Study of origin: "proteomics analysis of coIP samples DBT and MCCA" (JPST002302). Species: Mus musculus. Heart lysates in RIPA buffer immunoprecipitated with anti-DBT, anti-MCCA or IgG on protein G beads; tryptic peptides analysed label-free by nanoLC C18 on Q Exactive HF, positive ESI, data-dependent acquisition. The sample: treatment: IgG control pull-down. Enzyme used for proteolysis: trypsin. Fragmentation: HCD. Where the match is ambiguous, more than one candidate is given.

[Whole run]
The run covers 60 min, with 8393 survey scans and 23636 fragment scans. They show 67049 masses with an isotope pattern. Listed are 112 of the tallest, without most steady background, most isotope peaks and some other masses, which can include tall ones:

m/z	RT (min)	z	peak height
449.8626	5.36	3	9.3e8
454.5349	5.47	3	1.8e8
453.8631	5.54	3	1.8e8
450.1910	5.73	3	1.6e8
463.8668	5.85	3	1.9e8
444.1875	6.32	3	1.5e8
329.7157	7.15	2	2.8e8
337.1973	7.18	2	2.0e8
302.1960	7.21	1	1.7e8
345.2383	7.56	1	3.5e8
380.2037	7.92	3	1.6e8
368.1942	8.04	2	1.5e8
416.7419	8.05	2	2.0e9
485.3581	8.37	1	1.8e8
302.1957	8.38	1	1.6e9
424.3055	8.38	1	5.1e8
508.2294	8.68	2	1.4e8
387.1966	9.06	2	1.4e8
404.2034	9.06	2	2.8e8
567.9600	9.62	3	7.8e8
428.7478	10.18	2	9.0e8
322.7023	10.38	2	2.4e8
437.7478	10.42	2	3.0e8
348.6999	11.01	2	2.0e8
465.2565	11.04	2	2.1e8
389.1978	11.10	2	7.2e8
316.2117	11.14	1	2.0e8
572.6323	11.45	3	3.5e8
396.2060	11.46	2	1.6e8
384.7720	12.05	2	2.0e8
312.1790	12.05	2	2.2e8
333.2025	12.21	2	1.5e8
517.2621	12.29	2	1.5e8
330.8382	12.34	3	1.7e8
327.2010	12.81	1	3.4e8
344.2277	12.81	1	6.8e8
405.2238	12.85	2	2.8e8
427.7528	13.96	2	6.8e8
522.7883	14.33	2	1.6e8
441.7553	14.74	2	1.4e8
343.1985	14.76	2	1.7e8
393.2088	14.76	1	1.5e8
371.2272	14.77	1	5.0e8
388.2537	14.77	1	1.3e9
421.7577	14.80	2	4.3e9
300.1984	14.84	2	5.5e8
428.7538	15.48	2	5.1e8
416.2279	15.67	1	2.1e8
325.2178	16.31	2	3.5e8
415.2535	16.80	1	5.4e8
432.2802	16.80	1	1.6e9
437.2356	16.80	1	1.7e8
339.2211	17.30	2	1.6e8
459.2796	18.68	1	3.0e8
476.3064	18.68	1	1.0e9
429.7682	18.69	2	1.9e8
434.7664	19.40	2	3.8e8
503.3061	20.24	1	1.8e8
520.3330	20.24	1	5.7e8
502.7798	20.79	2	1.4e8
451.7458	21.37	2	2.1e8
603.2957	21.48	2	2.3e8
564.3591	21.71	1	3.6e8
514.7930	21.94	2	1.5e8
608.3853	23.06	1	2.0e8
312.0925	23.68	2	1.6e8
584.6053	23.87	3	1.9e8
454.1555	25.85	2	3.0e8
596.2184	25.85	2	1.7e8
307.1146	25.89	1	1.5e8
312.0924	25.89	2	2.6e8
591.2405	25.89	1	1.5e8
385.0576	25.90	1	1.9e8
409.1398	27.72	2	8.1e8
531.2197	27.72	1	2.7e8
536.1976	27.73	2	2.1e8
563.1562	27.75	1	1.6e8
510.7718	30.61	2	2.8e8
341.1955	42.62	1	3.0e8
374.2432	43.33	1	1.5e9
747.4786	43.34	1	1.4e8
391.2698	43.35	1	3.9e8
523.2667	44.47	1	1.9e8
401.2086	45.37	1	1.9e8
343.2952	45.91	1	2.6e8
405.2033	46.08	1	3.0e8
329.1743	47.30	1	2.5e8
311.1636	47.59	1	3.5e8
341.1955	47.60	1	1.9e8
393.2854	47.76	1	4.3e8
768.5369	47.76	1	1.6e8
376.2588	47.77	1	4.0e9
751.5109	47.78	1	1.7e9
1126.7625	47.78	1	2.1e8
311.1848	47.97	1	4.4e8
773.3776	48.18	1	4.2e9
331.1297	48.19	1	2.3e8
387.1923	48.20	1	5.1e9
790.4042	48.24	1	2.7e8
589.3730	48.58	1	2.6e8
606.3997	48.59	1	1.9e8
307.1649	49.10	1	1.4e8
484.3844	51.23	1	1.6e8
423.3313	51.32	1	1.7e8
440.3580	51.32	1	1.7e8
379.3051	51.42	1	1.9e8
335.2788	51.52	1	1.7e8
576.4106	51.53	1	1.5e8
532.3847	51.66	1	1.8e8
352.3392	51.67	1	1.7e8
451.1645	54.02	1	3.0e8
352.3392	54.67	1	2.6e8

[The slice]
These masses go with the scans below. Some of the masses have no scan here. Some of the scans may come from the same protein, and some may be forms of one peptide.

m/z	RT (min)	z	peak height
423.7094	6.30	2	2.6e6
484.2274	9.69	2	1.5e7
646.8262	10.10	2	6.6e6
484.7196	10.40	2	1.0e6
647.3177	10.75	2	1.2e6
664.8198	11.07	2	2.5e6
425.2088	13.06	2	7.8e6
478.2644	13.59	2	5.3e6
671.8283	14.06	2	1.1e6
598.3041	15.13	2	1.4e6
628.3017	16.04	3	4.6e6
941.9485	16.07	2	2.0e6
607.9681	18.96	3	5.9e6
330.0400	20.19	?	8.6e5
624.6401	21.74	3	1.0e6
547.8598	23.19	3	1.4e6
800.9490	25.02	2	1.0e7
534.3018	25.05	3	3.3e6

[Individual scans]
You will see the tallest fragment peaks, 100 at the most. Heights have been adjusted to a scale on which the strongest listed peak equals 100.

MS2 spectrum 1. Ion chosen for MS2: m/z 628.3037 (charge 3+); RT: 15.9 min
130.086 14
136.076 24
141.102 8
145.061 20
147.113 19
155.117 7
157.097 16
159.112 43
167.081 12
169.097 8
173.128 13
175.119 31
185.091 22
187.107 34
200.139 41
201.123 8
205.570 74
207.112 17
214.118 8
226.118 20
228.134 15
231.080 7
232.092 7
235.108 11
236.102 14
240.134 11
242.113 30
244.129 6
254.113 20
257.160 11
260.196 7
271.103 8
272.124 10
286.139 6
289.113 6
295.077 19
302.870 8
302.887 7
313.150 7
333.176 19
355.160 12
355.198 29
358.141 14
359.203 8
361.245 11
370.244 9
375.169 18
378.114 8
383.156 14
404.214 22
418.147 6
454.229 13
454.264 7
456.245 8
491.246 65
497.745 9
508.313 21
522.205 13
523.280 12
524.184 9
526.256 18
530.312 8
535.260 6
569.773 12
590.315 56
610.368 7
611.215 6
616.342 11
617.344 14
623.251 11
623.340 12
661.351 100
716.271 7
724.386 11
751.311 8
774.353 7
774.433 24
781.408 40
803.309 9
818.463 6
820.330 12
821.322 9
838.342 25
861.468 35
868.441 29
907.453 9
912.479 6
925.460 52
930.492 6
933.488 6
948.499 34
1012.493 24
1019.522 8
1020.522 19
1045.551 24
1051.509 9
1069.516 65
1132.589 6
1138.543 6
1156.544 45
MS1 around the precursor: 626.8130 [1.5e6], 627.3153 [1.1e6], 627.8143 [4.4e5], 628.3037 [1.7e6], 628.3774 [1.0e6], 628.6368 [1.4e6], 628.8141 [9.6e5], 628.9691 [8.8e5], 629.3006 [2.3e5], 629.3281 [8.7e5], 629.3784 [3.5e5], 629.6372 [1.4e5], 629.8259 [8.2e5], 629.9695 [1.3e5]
Proposed peptides:
1. NIM(+15.99)M(+15.99)TQSPSSLAVSAGEK: almost certain, 99%
Ions assigned:
  661.351 y7
  491.246 y5
  590.315 y6
  200.139 a2
  861.468 y9
  948.499 y10
  838.342 b7
  1045.551 y11
  774.433 y8
  404.214 y4
  254.113 int(SPS-H2O)
  333.176 y3
  147.113 y1
  375.169 b3
  228.134 b2
  358.141 b3-NH3
  130.086 y1-NH3
  522.205 b4
  820.330 b7-H2O
  523.280 y11(2+)
  623.251 b5
  272.124 int(SPS)
  524.184 int(M(+15.99)M(+15.99)TQ)
  821.322 b7-NH3
  751.311 b6
  456.245 int(PSSLA)
  313.150 int(QSP)
  930.492 y10-H2O
  1132.589 y12

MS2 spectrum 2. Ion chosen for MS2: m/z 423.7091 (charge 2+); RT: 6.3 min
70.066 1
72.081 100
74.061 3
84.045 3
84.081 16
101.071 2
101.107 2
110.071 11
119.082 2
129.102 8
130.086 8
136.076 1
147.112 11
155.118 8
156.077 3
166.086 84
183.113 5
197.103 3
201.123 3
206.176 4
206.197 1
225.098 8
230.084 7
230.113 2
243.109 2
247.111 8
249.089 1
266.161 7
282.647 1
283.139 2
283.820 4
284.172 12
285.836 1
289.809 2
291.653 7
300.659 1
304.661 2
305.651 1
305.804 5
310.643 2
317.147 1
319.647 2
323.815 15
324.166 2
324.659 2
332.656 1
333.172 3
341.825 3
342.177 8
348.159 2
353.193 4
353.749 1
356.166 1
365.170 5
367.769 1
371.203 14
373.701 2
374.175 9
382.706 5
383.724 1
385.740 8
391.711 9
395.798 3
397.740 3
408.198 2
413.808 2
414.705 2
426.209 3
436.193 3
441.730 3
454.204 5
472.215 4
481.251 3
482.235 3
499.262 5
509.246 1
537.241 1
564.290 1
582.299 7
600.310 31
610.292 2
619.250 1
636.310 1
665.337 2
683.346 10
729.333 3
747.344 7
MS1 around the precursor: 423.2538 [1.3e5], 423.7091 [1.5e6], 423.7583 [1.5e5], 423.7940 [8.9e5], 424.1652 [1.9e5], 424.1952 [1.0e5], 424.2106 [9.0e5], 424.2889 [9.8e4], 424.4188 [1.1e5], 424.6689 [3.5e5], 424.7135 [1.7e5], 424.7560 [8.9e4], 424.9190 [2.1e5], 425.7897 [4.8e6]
Proposed peptides:
1. VM(+15.99)TQSHK: almost certain, 99%
Ions assigned:
  72.081 immonium V
  600.310 y5
  84.081 immonium K-NH3
  371.203 y3
  284.172 y2
  110.071 immonium H
  147.112 y1
  683.346 y6-CH4SO
  391.711 precursor-CH4SO(2+)
  374.175 y6(2+)
  247.111 b2
  225.098 int(SH)
  129.102 y1-H2O
  130.086 y1-NH3
  342.177 y6-CH4SO(2+)
  291.653 y5-H2O(2+)
  266.161 y2-H2O
  747.344 y6
  582.299 y5-H2O
  183.113 b2-CH4SO
  499.262 y4
  454.204 int(TQSH)
  365.170 y6-H2O(2+)
  353.193 y3-H2O
  74.061 immonium T
  84.045 immonium Q-NH3
  481.251 y4-H2O
  482.235 y4-NH3
  197.103 int(SH-CO)
  729.333 y6-H2O
  101.107 immonium K
  230.113 int(TQ)
  348.159 b3
  414.705 precursor-H2O(2+)
  101.071 immonium Q
  249.089 int(M(+15.99)T)
  317.147 int(TQS)
  300.659 y5(2+)
  636.310 b6-CH4SO

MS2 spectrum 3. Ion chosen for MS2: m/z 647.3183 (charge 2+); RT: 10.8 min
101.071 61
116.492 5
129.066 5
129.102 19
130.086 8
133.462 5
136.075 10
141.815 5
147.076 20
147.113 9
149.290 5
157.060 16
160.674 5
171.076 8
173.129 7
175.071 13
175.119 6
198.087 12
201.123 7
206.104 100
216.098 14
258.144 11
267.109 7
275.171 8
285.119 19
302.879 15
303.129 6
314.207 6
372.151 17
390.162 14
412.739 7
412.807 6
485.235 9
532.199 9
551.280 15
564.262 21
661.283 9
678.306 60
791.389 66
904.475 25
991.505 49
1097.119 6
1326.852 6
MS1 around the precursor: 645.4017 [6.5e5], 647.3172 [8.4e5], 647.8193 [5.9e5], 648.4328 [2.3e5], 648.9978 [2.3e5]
Proposed peptides:
1. SSQSLLNSSN(+0.98)QK: highly likely, 85%
2. SSQSLLNSSNQ(+0.98)K: less likely, 5%
Ions assigned (first sequence):
  791.389 y7
  101.071 immonium Q
  678.306 y6
  991.505 y9
  904.475 y8
  564.262 y5
  147.076 a2
  129.102 y1-H2O
  285.119 b3-H2O
  372.151 b4-H2O
  157.060 b2-H2O
  551.280 y10-H2O(2+)
  390.162 b4
  216.098 int(SQ)
  175.071 b2
  198.087 int(SQ-H2O)
  258.144 y2-NH3
  485.235 b5-H2O
  661.283 y6-NH3
  147.113 y1
  275.171 y2
  130.086 y1-NH3
  201.123 int(SL)
  173.129 int(SL-CO)
  314.207 int(SLL)
  303.129 b3

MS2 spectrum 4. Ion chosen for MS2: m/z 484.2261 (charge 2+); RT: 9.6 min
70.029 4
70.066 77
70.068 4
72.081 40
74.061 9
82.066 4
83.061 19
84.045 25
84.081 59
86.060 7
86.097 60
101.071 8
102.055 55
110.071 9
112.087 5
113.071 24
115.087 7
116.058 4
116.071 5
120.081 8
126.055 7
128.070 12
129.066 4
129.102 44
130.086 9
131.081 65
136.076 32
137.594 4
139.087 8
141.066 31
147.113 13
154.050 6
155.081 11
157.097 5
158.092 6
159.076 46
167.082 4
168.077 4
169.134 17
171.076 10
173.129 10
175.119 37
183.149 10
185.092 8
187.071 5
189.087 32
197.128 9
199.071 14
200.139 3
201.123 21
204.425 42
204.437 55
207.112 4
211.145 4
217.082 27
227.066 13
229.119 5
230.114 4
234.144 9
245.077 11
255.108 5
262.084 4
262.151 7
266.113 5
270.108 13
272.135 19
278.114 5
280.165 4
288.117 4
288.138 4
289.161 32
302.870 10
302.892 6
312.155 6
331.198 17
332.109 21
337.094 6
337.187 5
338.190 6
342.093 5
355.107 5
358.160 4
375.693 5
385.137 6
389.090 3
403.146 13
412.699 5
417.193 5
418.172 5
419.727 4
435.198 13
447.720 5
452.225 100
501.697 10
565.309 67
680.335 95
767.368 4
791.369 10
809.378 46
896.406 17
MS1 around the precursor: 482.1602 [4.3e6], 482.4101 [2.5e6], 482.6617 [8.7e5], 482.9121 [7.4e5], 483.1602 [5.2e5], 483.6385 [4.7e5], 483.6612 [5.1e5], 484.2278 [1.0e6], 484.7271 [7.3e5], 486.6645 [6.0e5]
Proposed peptides:
1. ASEDIYNR: almost certain, 99%
Ions assigned:
  452.225 y3
  680.335 y5
  565.309 y4
  131.081 a2
  86.097 immonium L/I
  102.055 immonium E
  809.378 y6
  159.076 b2
  175.119 y1
  289.161 y2
  189.087 int(SE-CO)
  136.076 immonium Y
  141.066 b2-H2O
  217.082 int(SE)
  84.045 immonium E-H2O
  201.123 int(DI-CO)
  332.109 int(SED)
  272.135 y2-NH3
  896.406 y7
  199.071 int(SE-H2O)
  270.108 b3-H2O
  227.066 int(ED-H2O)
  403.146 b4
  435.198 y3-NH3
  245.077 int(ED)
  791.369 y6-H2O
  385.137 b4-H2O
  158.092 y1-NH3
  229.119 int(DI)
  278.114 int(YN)
  112.087 immonium R-NH3
  358.160 int(EDI)
  288.117 b3

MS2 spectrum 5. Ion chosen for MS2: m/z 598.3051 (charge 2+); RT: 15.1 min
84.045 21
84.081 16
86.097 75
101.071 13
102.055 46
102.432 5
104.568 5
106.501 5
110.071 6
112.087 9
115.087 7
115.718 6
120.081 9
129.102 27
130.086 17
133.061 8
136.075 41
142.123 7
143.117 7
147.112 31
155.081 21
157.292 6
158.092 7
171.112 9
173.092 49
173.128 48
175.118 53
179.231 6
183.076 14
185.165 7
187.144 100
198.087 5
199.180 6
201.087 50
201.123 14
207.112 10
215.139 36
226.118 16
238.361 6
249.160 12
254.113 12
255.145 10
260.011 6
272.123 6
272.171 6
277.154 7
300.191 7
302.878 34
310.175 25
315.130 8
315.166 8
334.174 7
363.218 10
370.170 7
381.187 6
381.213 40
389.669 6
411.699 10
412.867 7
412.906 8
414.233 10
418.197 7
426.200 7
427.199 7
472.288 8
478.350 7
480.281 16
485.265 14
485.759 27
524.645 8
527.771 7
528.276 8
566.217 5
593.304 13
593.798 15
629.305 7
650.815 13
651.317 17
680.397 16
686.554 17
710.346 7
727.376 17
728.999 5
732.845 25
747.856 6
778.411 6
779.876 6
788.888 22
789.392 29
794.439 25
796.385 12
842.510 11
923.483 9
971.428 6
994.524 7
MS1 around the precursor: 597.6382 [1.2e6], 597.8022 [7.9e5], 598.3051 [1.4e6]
Proposed peptides: unknown

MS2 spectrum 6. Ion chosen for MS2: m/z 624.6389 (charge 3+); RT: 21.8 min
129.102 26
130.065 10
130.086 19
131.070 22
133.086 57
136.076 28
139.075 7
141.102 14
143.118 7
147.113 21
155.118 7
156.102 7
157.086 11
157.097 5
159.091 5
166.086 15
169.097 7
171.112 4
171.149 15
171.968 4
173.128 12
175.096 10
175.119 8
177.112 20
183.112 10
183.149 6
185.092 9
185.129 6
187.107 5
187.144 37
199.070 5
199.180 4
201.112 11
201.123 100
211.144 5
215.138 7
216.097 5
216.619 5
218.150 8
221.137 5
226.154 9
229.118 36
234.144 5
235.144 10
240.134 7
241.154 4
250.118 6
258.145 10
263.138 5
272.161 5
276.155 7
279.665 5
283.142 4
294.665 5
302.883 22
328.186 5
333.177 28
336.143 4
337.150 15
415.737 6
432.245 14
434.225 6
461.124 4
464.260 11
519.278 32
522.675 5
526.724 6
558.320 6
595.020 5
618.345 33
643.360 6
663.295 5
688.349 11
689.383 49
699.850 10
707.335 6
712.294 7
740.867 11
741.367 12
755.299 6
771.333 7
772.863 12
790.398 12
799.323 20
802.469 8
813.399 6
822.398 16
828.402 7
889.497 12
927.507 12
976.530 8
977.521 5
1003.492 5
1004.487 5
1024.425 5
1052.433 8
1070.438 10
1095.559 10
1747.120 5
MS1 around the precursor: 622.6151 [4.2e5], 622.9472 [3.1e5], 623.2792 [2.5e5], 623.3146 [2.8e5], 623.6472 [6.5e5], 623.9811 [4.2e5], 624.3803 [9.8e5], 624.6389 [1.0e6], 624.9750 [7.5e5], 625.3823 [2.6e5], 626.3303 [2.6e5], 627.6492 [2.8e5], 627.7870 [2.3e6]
Proposed peptides: no peptide assigned

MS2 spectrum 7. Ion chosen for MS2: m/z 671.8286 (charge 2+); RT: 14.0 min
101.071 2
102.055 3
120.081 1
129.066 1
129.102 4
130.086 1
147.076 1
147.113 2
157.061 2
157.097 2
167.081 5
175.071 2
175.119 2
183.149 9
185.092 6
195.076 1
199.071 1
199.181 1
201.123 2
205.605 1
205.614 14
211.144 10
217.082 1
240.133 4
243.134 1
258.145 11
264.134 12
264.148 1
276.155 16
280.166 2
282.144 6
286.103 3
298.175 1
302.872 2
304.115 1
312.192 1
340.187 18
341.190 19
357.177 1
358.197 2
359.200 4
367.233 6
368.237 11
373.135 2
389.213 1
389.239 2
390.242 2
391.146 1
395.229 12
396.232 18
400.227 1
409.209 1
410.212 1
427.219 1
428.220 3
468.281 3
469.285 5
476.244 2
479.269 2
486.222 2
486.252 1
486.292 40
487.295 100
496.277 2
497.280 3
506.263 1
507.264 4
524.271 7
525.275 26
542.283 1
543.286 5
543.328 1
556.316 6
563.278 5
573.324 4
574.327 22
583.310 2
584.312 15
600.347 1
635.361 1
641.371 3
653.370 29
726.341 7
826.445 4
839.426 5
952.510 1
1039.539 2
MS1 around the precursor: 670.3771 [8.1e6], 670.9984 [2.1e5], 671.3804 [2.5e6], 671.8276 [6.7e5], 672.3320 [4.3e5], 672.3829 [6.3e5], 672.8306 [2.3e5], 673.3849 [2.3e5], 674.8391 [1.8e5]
Proposed peptides:
1. SSQ(+0.98)SLLYSSNQK: highly likely, 90%
Ions assigned:
  258.145 y2-NH3
  726.341 y6
  839.426 y7
  563.278 y5
  129.102 y1-H2O
  286.103 b3-H2O
  373.135 b4-H2O
  476.244 y4
  147.113 y1
  157.061 b2-H2O
  175.071 b2
  101.071 immonium Q
  486.222 b5-H2O
  1039.539 y9
  304.115 b3
  147.076 a2
  391.146 b4
  130.086 y1-NH3
  952.510 y8
  389.213 y3

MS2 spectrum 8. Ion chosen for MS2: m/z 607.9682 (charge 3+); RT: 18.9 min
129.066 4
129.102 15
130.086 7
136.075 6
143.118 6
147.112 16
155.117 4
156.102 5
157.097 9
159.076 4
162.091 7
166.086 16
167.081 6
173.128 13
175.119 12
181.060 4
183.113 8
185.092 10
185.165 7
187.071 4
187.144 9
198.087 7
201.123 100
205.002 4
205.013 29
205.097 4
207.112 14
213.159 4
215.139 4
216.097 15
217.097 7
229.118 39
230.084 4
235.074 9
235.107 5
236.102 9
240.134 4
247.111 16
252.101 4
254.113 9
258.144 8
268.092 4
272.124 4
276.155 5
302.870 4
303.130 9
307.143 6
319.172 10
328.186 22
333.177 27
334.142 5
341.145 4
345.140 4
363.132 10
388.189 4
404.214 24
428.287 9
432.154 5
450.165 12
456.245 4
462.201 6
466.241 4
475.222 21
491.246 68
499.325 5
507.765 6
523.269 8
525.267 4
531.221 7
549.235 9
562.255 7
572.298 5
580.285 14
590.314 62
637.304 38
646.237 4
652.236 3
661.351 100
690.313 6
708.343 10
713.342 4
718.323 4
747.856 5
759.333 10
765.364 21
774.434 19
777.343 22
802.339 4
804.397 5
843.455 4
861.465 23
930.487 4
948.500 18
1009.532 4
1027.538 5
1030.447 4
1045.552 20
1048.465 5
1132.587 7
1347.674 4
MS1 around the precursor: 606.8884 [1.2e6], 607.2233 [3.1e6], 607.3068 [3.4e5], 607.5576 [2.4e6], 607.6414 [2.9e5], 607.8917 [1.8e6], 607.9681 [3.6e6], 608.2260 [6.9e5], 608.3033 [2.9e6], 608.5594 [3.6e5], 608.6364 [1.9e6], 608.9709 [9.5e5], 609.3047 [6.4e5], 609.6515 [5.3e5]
Proposed peptides:
1. DIVM(+15.99)SQSPSSLAVSAGEK: more likely than not, 75%
Ions assigned:
  661.351 y7
  201.123 a2
  491.246 y5
  590.314 y6
  229.118 b2
  333.177 y3
  404.214 y4
  861.465 y9
  328.186 b3
  777.343 b7
  475.222 b4
  1045.552 y11
  774.434 y8
  948.500 y10
  247.111 int(VM(+15.99))
  147.112 y1
  129.102 y1-H2O
  216.097 int(SQ)
  450.165 int(M(+15.99)SQS)
  759.333 b7-H2O
  363.132 int(M(+15.99)SQ)
  185.092 int(SP)
  235.074 int(M(+15.99)S)
  254.113 int(SPS-H2O)
  303.130 int(SQS)
  157.097 int(SP-CO)
  258.144 y2-H2O
  198.087 int(SQ-H2O)
  562.255 b5
  1132.587 y12
  185.165 int(IV-CO)
  130.086 y1-NH3
  462.201 int(VM(+15.99)SQ)
  690.313 b6
  167.081 int(SP-H2O)
  276.155 y2
  747.856 y15(2+)
  572.298 y6-H2O
  1027.538 y11-H2O
  334.142 int(VM(+15.99)S)
  1048.465 b10
  466.241 y10-NH3(2+)
  187.071 int(GE)
  345.140 int(SAGE)
  1030.447 b10-H2O
  713.342 b7-CH4SO
  456.245 int(PSSLA)
  159.076 int(SA)
  272.124 int(SPS)
  129.066 int(AG)
  843.455 y9-H2O
  930.487 y10-H2O
  213.159 int(IV)
  1347.674 y14

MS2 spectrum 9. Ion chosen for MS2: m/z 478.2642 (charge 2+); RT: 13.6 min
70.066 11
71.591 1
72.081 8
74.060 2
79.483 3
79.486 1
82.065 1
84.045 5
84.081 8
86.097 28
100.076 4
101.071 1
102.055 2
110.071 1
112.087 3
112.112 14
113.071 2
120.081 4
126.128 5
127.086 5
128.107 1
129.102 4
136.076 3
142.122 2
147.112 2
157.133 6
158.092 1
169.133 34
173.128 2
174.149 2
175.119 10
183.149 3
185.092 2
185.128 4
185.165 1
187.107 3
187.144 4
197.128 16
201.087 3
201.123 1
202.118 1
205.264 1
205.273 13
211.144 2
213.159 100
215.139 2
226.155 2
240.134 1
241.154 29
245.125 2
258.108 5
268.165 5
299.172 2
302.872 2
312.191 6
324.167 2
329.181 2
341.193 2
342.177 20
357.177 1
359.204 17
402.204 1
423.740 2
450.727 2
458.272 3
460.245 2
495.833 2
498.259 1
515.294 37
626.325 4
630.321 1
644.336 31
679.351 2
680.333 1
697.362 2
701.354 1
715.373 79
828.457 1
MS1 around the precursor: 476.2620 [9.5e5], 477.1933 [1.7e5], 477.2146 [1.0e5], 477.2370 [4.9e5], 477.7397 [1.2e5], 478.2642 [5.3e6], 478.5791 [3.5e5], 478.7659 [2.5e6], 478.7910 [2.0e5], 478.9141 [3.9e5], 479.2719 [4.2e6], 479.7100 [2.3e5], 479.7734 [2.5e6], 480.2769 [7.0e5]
Proposed peptides:
1. (+26.02)-TLAEGVPSR: highly likely, 85%
Ions assigned:
  213.159 a2
  715.373 y7
  515.294 y5
  169.133 int(VP-CO)
  644.336 y6
  241.154 b2
  86.097 immonium L/I
  342.177 y3-NH3
  359.204 y3
  197.128 int(VP)
  70.066 immonium P
  175.119 y1
  72.081 immonium V
  312.191 b3
  157.133 int(LA-CO)
  258.108 int(AEG)
  84.045 immonium E-H2O
  185.128 int(LA)
  100.076 a1
  626.325 y6-H2O
  201.087 int(AE)
  458.272 y4
  112.087 immonium R-NH3
  697.362 y7-H2O
  185.092 int(PS)
  74.060 immonium T
  341.193 y3-H2O
  245.125 y2-NH3
  102.055 immonium E
  828.457 y8
  357.177 int(AEGV)
  158.092 y1-NH3
  498.259 b5

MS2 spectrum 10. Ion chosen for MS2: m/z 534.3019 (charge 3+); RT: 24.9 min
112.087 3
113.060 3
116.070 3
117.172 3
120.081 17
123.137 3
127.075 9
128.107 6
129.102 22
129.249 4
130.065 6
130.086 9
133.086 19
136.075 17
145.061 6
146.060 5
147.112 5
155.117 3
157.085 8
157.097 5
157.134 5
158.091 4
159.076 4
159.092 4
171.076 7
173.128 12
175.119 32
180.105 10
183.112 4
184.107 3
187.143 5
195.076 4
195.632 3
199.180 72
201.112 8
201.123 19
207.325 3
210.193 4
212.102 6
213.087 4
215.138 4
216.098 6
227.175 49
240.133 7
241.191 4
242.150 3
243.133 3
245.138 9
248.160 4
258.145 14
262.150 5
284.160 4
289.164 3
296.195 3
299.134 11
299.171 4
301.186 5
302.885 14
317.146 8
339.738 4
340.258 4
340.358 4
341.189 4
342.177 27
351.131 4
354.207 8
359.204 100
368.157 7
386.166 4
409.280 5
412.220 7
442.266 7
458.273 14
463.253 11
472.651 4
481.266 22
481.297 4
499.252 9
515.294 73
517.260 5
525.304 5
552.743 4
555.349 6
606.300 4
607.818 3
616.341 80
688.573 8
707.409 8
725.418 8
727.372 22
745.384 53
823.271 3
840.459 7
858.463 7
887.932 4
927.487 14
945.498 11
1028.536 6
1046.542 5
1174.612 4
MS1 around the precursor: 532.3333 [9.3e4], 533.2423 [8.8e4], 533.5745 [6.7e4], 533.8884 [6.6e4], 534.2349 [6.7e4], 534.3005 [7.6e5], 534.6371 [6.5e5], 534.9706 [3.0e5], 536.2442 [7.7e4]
Proposed peptides:
1. LLISGATSLETGVPSR: almost certain, 99%
Ions assigned:
  359.204 y3
  616.341 y6
  515.294 y5
  199.180 a2
  745.384 y7
  227.175 b2
  175.119 y1
  342.177 y3-NH3
  129.102 int(GV-CO)
  727.372 y7-H2O
  201.123 int(IS)
  927.487 y9-H2O
  258.145 int(ISG)
  458.273 y4
  173.128 int(IS-CO)
  945.498 y9
  180.105 y3(2+)
  317.146 int(SGAT)
  725.418 b8-H2O
  858.463 y8
  240.133 int(ISG-H2O)
  840.459 y8-H2O
  145.061 int(SG)
  216.098 int(SGA)
  1028.536 y10-H2O
  555.349 b6
  409.280 b4-H2O
  157.097 int(GV)
  1046.542 y10
  262.150 y2
  1174.612 y12
  284.160 int(VPS)
  158.091 y1-NH3
  215.138 int(LE-CO)
  183.112 int(IS-H2O)
  340.258 b3
  159.076 int(TG)
  341.189 y3-H2O
  243.133 int(LE)
  112.087 immonium R-NH3

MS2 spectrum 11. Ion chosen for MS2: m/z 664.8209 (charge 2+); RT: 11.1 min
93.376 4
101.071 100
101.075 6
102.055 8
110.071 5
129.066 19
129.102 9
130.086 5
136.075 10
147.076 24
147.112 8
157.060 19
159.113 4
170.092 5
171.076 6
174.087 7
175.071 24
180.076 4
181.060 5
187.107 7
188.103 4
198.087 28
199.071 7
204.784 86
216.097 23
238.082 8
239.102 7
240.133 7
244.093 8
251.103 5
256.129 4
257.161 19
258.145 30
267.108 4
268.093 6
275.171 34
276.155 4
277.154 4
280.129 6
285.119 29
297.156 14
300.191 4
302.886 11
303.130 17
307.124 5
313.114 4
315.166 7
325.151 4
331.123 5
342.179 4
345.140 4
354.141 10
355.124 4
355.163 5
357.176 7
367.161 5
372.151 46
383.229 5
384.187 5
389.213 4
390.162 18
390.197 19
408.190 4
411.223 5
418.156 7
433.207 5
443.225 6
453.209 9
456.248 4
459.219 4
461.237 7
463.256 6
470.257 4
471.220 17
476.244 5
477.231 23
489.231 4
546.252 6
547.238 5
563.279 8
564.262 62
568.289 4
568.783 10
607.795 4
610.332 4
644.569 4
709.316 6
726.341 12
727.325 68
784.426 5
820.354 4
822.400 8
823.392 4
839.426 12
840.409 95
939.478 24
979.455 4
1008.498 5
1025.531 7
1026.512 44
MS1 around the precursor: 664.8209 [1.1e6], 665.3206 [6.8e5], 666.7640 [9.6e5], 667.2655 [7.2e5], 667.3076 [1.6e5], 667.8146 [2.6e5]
Proposed peptides:
1. SSQSVLYSSN(+0.98)QK: highly likely, 95%
Ions assigned:
  101.071 immonium Q
  840.409 y7
  727.325 y6
  564.262 y5
  372.151 b4-H2O
  1026.512 y9
  275.171 y2
  258.145 y2-NH3
  285.119 b3-H2O
  198.087 int(SQ-H2O)
  147.076 a2
  939.478 y8
  175.071 b2
  477.231 y4
  216.097 int(SQ)
  157.060 b2-H2O
  390.197 y3
  257.161 y2-H2O
  390.162 b4
  303.130 b3
  471.220 b5-H2O
  297.156 int(QSV-H2O)
  136.075 immonium Y
  568.783 y10-H2O(2+)
  129.102 y1-H2O
  244.093 int(N(+0.98)Q)
  822.400 y7-H2O
  147.112 y1
  461.237 y8-H2O(2+)
  418.156 int(SSN(+0.98)Q)
  187.107 int(SV)
  315.166 int(QSV)
  709.316 y6-H2O
  463.256 int(SVLY)
  546.252 y5-H2O
  547.238 y5-NH3
  331.123 int(SN(+0.98)Q)
  355.163 y6-H2O(2+)
  251.103 int(YS)
  130.086 y1-NH3
  1008.498 y9-H2O
  489.231 b5
  159.113 int(SV-CO)
  300.191 int(SVL)
  459.219 y4-H2O
  313.114 int(SN(+0.98)Q-H2O)
  277.154 int(LY)
  188.103 int(SQ-CO)

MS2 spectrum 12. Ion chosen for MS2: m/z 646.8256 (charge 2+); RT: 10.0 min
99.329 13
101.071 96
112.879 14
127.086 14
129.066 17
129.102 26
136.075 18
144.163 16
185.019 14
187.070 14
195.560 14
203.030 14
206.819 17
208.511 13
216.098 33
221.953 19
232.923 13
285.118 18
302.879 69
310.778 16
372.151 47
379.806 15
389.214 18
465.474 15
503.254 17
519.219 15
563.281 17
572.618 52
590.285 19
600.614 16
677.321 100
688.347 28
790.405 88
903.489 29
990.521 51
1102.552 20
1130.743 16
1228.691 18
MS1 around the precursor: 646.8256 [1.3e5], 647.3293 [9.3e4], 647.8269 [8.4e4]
Against scan 3, this peptide measures about 0.99 Da lighter. Shifted by that mass: scan 3's y5 to 563.281, y6 to 677.321, y7 to 790.405, y8 to 903.489, y9 to 990.521.
Proposed peptides:
1. SSQSLLNSSNQK: almost certain, 99%
Ions assigned:
  677.321 y6
  101.071 immonium Q
  790.405 y7
  990.521 y9
  372.151 b4-H2O
  903.489 y8
  129.102 y1-H2O
  389.214 y3
  285.118 b3-H2O
  563.281 y5

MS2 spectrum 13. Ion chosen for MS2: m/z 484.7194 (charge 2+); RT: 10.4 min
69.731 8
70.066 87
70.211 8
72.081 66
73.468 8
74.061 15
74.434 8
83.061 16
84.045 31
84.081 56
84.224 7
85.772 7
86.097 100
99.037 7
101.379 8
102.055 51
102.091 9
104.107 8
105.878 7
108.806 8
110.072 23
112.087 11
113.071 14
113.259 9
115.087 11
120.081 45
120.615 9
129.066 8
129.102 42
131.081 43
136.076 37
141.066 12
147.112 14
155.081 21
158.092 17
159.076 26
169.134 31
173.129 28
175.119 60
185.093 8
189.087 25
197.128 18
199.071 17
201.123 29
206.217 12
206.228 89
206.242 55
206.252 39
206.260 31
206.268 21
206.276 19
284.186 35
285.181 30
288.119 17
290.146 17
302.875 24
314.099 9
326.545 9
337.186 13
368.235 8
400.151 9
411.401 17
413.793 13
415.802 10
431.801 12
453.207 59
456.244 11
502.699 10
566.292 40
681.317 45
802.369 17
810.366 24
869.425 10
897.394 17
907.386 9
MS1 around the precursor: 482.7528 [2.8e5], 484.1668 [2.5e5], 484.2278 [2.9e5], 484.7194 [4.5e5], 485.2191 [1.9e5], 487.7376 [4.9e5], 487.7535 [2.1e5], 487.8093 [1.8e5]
Against scan 4, the neutral mass is about 0.99 Da heavier. The peaks in common include scan 4's b2, b3 and y1. Moved by the same mass: that scan's y2 to 290.146, y3 to 453.207, y4 to 566.292, y5 to 681.317, y6 to 810.366.
Proposed peptides:
1. ASEDIYN(+0.98)R: almost certain, 99%
Ions assigned:
  86.097 immonium L/I
  175.119 y1
  453.207 y3
  102.055 immonium E
  681.317 y5
  131.081 a2
  566.292 y4
  136.076 immonium Y
  84.045 immonium E-H2O
  159.076 b2
  810.366 y6
  288.119 b3
  158.092 y1-NH3
  897.394 y7
  290.146 y2
  141.066 b2-H2O
  112.087 immonium R-NH3

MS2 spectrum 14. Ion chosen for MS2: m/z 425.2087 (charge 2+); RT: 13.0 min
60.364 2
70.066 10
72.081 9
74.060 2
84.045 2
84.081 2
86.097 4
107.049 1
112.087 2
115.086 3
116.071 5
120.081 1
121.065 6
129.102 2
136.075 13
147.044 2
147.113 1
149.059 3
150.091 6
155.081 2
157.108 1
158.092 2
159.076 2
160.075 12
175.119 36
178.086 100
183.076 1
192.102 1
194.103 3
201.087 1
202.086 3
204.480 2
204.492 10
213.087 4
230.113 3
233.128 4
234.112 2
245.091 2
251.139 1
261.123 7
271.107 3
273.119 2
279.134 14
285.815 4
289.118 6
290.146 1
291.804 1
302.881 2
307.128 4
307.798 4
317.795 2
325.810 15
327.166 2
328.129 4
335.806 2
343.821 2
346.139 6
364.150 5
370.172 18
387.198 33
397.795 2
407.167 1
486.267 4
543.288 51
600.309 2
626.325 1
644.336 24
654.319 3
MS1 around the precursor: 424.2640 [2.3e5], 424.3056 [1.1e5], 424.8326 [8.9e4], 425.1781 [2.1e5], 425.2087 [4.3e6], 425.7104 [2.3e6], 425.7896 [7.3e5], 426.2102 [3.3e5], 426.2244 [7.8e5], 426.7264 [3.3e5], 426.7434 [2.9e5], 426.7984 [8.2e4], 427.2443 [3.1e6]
Proposed peptides:
1. (+42.01)-YTGVPDR: highly likely, 90%
Ions assigned:
  178.086 a1
  543.288 y5
  175.119 y1
  387.198 y3
  644.336 y6
  370.172 y3-NH3
  279.134 a2
  136.075 immonium Y
  70.066 immonium P
  72.081 immonium V
  289.118 b2-H2O
  346.139 b3-H2O
  364.150 b3
  307.128 b2
  213.087 int(PD)
  486.267 y4
  74.060 immonium T
  159.076 int(TG)
  273.119 y2-NH3
  158.092 y1-NH3
  112.087 immonium R-NH3
  626.325 y6-H2O
  290.146 y2
  157.108 y1-H2O

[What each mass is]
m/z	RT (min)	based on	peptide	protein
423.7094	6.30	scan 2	VM(+15.99)TQSHK	Igkv6-17
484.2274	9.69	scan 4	ASEDIYNR	scFv 6H8
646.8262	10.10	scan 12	SSQSLLNSSNQK	a variant or close relative of Igkv8-30
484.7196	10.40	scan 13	ASEDIYN(+0.98)R	scFv 6H8
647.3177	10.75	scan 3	SSQSLLNSSN(+0.98)QK (site uncertain)	a variant or close relative of Igkv8-30
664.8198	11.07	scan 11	SSQSVLYSSN(+0.98)QK	a variant or close relative of Igkv8-30
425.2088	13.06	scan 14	(+42.01)-YTGVPDR	Igkv6-17 (or a close relative)
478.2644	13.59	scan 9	(+26.02)-TLAEGVPSR	Igkv12-44
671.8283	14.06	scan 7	SSQ(+0.98)SLLYSSNQK	a variant or close relative of Igkv8-30
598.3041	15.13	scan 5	no label	-
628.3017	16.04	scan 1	NIM(+15.99)M(+15.99)TQSPSSLAVSAGEK	a variant or close relative of Igkv8-30
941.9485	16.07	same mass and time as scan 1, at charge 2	NIM(+15.99)M(+15.99)TQSPSSLAVSAGEK	a variant or close relative of Igkv8-30
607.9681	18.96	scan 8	DIVM(+15.99)SQSPSSLAVSAGEK (uncertain)	a variant or close relative of Igkv8-30, if the peptide is right
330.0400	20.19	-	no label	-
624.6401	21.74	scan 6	no label	-
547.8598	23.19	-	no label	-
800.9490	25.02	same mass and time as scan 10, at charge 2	LLISGATSLETGVPSR	scFv 6H8
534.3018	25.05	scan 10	LLISGATSLETGVPSR	scFv 6H8

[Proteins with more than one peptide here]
- Scans 1, 3, 7, 11 and 12: 4 peptides of ENSMUSG00000076577 protein (Igkv8-30, Q52L64) or of its close relatives. Scan 8 may belong here too.
- Scans 2 and 14: 2 peptides of Immunoglobulin kappa chain variable 6-17 (Igkv6-17, P01633). These scans cover residues 44-50 and 96-102 of its 149 residues. 1 of the peptides could also come from a close relative.
- Scans 4, 10 and 13: 2 peptides of ScFv 6H8 protein (scFv 6H8, Q7TQM2). These scans cover residues 156-163 and 177-192 of its 243 residues.